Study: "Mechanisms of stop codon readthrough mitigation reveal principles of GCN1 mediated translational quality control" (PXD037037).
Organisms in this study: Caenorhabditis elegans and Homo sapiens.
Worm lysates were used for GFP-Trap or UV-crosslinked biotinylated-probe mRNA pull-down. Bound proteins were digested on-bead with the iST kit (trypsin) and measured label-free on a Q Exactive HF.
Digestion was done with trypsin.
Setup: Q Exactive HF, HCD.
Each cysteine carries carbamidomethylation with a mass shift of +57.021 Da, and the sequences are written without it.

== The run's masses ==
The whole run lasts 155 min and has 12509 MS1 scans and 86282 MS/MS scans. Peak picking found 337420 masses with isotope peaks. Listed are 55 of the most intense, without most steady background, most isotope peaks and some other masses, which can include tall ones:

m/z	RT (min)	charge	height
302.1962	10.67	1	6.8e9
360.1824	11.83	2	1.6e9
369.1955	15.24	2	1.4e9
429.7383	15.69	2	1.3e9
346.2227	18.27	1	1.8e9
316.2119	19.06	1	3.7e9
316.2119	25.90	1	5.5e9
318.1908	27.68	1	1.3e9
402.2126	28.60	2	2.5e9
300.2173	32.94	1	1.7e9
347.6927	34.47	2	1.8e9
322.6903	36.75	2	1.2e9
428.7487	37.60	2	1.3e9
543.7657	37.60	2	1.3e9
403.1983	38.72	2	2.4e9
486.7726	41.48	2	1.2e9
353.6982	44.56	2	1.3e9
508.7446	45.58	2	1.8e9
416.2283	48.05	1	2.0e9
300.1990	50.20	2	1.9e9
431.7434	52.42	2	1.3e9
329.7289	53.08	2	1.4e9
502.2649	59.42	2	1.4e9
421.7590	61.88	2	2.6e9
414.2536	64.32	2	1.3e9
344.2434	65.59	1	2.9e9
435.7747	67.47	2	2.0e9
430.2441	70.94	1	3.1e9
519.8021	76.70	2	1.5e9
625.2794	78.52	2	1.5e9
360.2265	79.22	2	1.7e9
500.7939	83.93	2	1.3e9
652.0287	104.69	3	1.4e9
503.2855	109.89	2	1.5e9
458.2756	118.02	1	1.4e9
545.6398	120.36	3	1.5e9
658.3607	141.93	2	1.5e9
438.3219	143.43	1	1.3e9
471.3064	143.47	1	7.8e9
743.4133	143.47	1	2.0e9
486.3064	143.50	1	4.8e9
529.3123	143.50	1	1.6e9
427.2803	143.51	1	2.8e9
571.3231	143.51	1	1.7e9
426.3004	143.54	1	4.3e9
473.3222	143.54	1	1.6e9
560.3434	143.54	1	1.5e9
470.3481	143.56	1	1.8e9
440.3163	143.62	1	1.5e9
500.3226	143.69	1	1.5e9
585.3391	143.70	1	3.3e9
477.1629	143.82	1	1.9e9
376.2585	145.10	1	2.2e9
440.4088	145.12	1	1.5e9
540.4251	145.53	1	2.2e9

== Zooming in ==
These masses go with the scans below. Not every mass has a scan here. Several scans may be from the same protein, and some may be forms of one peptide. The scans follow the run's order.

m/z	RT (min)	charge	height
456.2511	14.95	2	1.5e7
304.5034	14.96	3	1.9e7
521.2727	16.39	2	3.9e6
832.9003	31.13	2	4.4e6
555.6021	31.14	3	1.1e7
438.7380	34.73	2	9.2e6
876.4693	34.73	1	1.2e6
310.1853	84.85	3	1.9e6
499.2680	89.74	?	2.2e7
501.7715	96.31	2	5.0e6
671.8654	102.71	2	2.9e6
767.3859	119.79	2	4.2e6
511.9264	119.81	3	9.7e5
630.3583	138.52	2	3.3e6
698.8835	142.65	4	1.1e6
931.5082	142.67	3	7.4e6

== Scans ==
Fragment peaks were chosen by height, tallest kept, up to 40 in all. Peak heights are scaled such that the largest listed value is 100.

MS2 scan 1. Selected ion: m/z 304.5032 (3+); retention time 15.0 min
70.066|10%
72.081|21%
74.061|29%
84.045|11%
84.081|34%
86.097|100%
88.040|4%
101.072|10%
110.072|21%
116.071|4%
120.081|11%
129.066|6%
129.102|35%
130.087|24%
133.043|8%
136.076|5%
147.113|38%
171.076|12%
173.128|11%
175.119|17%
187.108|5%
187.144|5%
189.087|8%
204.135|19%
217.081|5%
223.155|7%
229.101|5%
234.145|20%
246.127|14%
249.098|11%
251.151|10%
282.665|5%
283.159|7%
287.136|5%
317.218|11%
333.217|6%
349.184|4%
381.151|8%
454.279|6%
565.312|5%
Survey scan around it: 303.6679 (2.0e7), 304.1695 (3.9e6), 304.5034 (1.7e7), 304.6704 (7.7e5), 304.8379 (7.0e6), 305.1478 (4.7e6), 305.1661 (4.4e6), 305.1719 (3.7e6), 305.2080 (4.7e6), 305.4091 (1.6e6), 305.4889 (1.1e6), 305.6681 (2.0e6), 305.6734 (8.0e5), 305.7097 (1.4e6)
First choice: LTDQHLGK, probability 99%
Explained peaks:
- 147.11: y1
- 74.06: y1²⁺
- 204.14: y2
- 317.22: y3
- 454.28: y4
- 349.18: y6²⁺
- 129.10: y1-H2O
- 130.09: y1-NH3
- 187.11: y2-NH3
- 565.31: y5-NH3
- 283.16: y5-NH3²⁺
- 187.14: a2
- 189.09: TD-CO internal
- 217.08: TD internal
- 223.16: HL-CO internal
- 251.15: HL internal
- 381.15: DQH internal
- 84.05: imm. Q-NH3
- 84.08: imm. K-NH3
- 86.10: imm. L/I
- 88.04: imm. D
- 101.07: imm. Q
- 110.07: imm. H

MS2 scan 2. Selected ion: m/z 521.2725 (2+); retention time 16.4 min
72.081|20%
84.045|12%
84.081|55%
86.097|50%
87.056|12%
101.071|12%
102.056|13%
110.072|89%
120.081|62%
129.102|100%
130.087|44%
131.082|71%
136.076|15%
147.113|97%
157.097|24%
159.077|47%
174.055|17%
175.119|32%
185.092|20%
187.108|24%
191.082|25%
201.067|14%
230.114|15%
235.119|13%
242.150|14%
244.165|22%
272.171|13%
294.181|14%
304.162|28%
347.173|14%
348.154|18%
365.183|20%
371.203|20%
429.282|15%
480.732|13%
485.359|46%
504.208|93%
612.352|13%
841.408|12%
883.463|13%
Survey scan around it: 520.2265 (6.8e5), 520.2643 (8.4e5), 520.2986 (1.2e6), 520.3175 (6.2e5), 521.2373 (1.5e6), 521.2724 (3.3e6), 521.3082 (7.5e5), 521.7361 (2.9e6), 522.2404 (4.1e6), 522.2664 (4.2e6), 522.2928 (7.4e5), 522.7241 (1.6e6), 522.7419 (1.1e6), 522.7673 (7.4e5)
First choice: SAGDVIQHSK, probability 90%
Explained peaks:
- 147.11: y1
- 371.20: y3
- 612.35: y5
- 883.46: y8
- 159.08: b2
- 129.10: y1-H2O
- 130.09: y1-NH3
- 131.08: a2
- 72.08: imm. V
- 84.05: imm. Q-NH3
- 84.08: imm. K-NH3
- 86.10: imm. L/I
- 101.07: imm. Q
- 110.07: imm. H

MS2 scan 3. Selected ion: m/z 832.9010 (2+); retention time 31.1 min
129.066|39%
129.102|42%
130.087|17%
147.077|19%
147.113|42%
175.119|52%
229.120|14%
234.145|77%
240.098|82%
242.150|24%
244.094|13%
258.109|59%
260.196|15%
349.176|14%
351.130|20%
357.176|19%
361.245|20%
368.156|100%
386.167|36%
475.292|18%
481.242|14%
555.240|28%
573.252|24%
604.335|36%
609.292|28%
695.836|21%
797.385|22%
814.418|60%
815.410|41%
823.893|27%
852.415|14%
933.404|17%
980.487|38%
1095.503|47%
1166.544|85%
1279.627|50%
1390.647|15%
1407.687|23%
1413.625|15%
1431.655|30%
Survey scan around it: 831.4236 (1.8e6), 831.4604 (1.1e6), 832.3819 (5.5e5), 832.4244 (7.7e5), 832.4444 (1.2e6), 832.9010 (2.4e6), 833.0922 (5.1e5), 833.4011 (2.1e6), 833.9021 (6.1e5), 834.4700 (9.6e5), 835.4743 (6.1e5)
First choice: EQQLADQSRPYDSK, probability 99%
Explained peaks:
- 147.11: y1
- 234.15: y2
- 349.18: y3
- 609.29: y5
- 852.42: y7
- 980.49: y8
- 1095.50: y9
- 1166.54: y10
- 1279.63: y11
- 1407.69: y12
- 258.11: b2
- 386.17: b3
- 1431.66: b12
- 129.10: y1-H2O
- 130.09: y1-NH3
- 695.84: y12-NH3²⁺
- 240.10: b2-H2O
- 368.16: b3-H2O
- 481.24: b4-H2O
- 823.89: precursor-H2O²⁺
- 242.15: QL internal
- 244.09: DQ internal

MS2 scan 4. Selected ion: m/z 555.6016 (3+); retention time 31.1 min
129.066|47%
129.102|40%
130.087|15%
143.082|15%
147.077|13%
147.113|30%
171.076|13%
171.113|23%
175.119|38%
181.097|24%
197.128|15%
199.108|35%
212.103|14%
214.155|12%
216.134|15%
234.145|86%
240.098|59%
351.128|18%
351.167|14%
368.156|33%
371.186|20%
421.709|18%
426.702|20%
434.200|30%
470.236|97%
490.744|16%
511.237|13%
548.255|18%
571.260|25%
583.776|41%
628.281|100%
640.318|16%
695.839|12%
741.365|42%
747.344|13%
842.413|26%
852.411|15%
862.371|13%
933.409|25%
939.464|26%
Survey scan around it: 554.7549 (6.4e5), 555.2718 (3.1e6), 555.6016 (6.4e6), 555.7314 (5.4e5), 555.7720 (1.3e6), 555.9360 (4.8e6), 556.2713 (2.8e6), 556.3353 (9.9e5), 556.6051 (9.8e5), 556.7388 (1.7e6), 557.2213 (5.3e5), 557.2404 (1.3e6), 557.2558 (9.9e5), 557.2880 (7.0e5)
First choice: EQQLADQSRPYDSK, probability 99%
Explained peaks:
- 147.11: y1
- 234.15: y2
- 490.74: y8²⁺
- 548.26: y9²⁺
- 583.78: y10²⁺
- 640.32: y11²⁺
- 129.10: y1-H2O
- 130.09: y1-NH3
- 216.13: y2-H2O
- 695.84: y12-NH3²⁺
- 240.10: b2-H2O
- 368.16: b3-H2O

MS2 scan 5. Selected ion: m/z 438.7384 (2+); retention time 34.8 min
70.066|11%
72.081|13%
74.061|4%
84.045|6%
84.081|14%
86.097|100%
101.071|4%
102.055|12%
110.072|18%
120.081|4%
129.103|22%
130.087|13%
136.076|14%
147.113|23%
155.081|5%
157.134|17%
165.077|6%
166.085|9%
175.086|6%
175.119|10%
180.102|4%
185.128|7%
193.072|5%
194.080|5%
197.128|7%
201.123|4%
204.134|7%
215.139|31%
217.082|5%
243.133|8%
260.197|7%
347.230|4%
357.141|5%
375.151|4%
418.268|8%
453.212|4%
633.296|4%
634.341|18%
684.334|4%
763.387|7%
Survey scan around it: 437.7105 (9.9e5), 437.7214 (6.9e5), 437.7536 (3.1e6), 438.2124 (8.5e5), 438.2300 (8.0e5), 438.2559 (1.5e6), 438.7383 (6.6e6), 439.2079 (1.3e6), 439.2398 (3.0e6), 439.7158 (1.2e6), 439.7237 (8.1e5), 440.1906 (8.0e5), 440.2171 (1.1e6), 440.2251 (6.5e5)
First choice: LETDASLK, probability 99%
Explained peaks:
- 147.11: y1
- 260.20: y2
- 347.23: y3
- 418.27: y4
- 634.34: y6
- 763.39: y7
- 243.13: b2
- 129.10: y1-H2O
- 130.09: y1-NH3
- 201.12: y4-NH3²⁺
- 215.14: a2
- 217.08: TD internal
- 375.15: TDAS internal
- 74.06: imm. T
- 84.05: imm. E-H2O
- 84.08: imm. K-NH3
- 86.10: imm. L/I
- 102.06: imm. E

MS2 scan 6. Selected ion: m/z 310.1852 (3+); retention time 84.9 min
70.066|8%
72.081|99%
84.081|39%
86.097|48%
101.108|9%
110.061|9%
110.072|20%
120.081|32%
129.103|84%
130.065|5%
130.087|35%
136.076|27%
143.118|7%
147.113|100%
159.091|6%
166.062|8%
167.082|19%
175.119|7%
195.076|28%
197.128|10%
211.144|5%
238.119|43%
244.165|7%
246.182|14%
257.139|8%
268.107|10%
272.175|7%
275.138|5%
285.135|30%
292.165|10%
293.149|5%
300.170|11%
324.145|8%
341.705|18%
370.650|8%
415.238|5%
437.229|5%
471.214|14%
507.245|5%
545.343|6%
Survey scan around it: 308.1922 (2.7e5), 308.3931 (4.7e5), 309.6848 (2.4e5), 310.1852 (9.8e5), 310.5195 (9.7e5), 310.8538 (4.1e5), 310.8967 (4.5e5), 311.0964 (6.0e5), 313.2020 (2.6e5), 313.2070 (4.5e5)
First choice: VFHWLVK, probability 99%
Explained peaks:
- 147.11: y1
- 246.18: y2
- 545.34: y4
- 341.71: y5²⁺
- 415.24: y6²⁺
- 129.10: y1-H2O
- 130.09: y1-NH3
- 257.14: FH-CO internal
- 272.18: WL-CO internal
- 285.14: FH internal
- 300.17: WL internal
- 324.15: HW internal
- 437.23: HWL internal
- 471.21: FHW internal
- 72.08: imm. V
- 84.08: imm. K-NH3
- 86.10: imm. L/I
- 101.11: imm. K
- 110.07: imm. H
- 120.08: imm. F
- 159.09: imm. W

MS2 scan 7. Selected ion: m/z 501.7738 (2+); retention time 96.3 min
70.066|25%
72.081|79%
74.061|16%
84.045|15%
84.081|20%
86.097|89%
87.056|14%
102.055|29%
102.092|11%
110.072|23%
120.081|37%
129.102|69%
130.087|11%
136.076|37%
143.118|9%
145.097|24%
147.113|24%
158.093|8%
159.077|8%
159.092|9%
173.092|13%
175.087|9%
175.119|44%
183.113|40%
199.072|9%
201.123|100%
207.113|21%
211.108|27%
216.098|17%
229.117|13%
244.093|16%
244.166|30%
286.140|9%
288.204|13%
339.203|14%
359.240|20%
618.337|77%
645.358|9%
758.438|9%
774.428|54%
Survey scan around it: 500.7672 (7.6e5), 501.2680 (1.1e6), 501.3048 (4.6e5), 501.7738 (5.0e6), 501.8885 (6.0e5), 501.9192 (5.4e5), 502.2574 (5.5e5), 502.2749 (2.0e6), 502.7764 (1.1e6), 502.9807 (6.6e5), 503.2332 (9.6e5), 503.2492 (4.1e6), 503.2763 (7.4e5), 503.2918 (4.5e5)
First choice: EVGVGW[Oxidation]AIR, probability 75%
Explained peaks:
- 175.12: y1
- 288.20: y2
- 359.24: y3
- 618.34: y5
- 774.43: y7
- 229.12: b2
- 286.14: b3
- 158.09: y1-NH3
- 211.11: b2-H2O
- 102.06: a1
- 201.12: a2
- 72.08: imm. V
- 84.05: imm. E-H2O
- 86.10: imm. L/I
- 159.09: imm. W

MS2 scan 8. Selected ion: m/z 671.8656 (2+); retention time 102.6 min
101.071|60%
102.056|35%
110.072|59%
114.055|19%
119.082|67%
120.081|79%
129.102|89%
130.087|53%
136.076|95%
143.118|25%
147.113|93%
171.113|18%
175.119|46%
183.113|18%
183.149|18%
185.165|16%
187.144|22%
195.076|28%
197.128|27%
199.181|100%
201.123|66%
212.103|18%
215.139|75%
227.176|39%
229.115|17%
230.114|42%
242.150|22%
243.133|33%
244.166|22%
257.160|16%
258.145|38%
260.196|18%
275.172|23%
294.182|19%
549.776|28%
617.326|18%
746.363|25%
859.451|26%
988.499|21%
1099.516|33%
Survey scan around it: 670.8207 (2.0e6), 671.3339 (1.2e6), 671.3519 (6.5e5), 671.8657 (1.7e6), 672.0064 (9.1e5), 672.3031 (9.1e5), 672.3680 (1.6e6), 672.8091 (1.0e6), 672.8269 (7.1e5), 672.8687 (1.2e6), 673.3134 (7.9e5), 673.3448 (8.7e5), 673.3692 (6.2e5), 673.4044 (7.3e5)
First choice: LLQELEDNLQK, probability 99%
Explained peaks:
- 147.11: y1
- 275.17: y2
- 617.33: y5
- 746.36: y6
- 859.45: y7
- 988.50: y8
- 227.18: b2
- 129.10: y1-H2O
- 130.09: y1-NH3
- 257.16: y2-H2O
- 258.15: y2-NH3
- 549.78: y9-H2O²⁺
- 199.18: a2
- 101.07: imm. Q
- 102.06: imm. E

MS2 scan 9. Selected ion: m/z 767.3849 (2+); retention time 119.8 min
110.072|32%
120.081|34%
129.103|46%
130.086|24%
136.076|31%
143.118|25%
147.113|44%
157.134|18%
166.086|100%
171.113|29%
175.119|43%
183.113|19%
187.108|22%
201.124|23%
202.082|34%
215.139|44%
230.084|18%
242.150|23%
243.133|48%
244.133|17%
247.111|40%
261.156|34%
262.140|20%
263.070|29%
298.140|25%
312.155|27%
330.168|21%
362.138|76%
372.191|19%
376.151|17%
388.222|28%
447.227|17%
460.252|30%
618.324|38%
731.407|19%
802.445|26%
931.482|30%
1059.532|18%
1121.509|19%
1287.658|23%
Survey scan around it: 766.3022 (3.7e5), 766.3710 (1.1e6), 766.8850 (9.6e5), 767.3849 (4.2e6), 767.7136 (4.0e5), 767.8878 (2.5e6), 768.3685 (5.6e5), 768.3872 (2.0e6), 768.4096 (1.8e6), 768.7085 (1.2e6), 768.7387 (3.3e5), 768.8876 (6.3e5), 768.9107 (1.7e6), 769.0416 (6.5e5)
First choice: VM[Oxidation]DLQEALSAAQNK, probability 99%
Explained peaks:
- 147.11: y1
- 261.16: y2
- 460.25: y4
- 618.32: y6
- 731.41: y7
- 802.45: y8
- 931.48: y9
- 1059.53: y10
- 1287.66: y12
- 247.11: b2
- 362.14: b3
- 129.10: y1-H2O
- 130.09: y1-NH3
- 244.13: y2-NH3
- 372.19: y3-NH3
- 183.11: b2-CH4SO
- 298.14: b3-CH4SO
- 376.15: M[Oxidation]DL internal

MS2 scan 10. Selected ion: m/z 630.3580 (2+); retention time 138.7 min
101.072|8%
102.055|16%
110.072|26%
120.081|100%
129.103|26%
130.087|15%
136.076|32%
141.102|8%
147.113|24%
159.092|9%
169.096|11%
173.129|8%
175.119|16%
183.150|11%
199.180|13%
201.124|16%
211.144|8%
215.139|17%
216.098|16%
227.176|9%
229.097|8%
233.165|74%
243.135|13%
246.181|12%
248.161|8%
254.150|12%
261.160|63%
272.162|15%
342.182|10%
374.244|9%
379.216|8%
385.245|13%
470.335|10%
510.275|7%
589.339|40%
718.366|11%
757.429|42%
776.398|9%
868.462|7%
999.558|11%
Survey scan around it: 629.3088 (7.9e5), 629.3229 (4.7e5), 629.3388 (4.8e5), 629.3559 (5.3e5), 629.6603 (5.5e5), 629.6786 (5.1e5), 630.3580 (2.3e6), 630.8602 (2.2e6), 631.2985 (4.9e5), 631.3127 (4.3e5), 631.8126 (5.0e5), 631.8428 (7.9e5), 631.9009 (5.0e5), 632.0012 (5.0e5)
First choice: FLLEPAPMLTK, probability 99%
Explained peaks:
- 147.11: y1
- 248.16: y2
- 589.34: y5
- 757.43: y7
- 379.22: y7²⁺
- 999.56: y9
- 261.16: b2
- 374.24: b3
- 129.10: y1-H2O
- 130.09: y1-NH3
- 868.46: y8-H2O
- 233.17: a2
- 141.10: PA-CO internal
- 169.10: PA internal
- 199.18: LL-CO internal
- 215.14: LT internal
- 227.18: LL internal
- 243.14: LE internal
- 342.18: PML internal
- 510.28: PAPML internal
- 102.06: imm. E
- 120.08: imm. F

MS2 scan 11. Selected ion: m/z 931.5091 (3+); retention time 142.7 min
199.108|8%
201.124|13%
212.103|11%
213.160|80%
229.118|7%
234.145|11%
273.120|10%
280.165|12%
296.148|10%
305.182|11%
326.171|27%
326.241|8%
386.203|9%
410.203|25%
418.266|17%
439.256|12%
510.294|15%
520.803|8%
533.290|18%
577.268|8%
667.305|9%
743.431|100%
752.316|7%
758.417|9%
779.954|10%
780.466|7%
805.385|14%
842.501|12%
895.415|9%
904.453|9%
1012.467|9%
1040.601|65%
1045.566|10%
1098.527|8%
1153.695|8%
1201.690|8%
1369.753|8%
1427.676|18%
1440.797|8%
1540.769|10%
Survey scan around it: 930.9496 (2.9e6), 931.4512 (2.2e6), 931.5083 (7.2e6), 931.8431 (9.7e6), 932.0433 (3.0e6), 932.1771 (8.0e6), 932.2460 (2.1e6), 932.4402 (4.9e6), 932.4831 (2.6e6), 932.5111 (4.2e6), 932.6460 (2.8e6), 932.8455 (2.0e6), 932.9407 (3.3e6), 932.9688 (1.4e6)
First choice: IVISNAFIDLHEASELPTVPIDLASK, probability 90%
Explained peaks:
- 234.15: y2
- 305.18: y3
- 418.27: y4
- 533.29: y5
- 743.43: y7
- 842.50: y8
- 1040.60: y10
- 520.80: y10²⁺
- 1153.70: y11
- 1369.75: y13
- 1440.80: y14
- 213.16: b2
- 326.24: b3
- 201.12: y4-NH3²⁺
- 510.29: b5-NH3
- 199.11: PT internal
- 229.12: ID internal
- 273.12: SNA internal
- 326.17: PID internal
- 386.20: ISNA internal
- 439.26: PIDL internal

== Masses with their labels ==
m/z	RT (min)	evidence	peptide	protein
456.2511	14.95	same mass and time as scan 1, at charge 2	LTDQHLGK	myo-1
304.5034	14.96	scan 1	LTDQHLGK	myo-1
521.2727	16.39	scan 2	SAGDVIQHSK	1-phosphatidylinositol 4-kinase (Q9XW63)
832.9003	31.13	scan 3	EQQLADQSRPYDSK	myo-1
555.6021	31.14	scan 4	EQQLADQSRPYDSK	myo-1
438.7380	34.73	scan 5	LETDASLK	myo-1
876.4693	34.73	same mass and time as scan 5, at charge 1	LETDASLK	myo-1
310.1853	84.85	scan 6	VFHWLVK	myo-1
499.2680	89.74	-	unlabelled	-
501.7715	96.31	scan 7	EVGVGW[Oxidation]AIR (uncertain)	lbp-9, if the peptide is right
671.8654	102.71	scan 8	LLQELEDNLQK	1-phosphatidylinositol 4-kinase (Q9XW63)
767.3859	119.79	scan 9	VM[Oxidation]DLQEALSAAQNK	myo-1
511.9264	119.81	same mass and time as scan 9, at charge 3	VM[Oxidation]DLQEALSAAQNK	myo-1
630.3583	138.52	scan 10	FLLEPAPMLTK	1-phosphatidylinositol 4-kinase (Q9XW63)
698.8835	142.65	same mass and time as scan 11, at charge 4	IVISNAFIDLHEASELPTVPIDLASK	maoc-1
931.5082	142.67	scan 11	IVISNAFIDLHEASELPTVPIDLASK	maoc-1

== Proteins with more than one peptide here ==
- Scans 1, 3, 4, 5, 6 and 9: 5 peptides of Myosin-1 (myo-1, P02567). These scans cover residues 19-32, 433-439, 551-558, 1081-1088 and 1404-1417 of its 1938 residues.
- Scans 2, 8 and 10: 3 peptides of 1-phosphatidylinositol 4-kinase (CELE_Y75B8A.24, Q9XW63). These scans cover residues 478-488, 500-509 and 977-987 of its 2106 residues.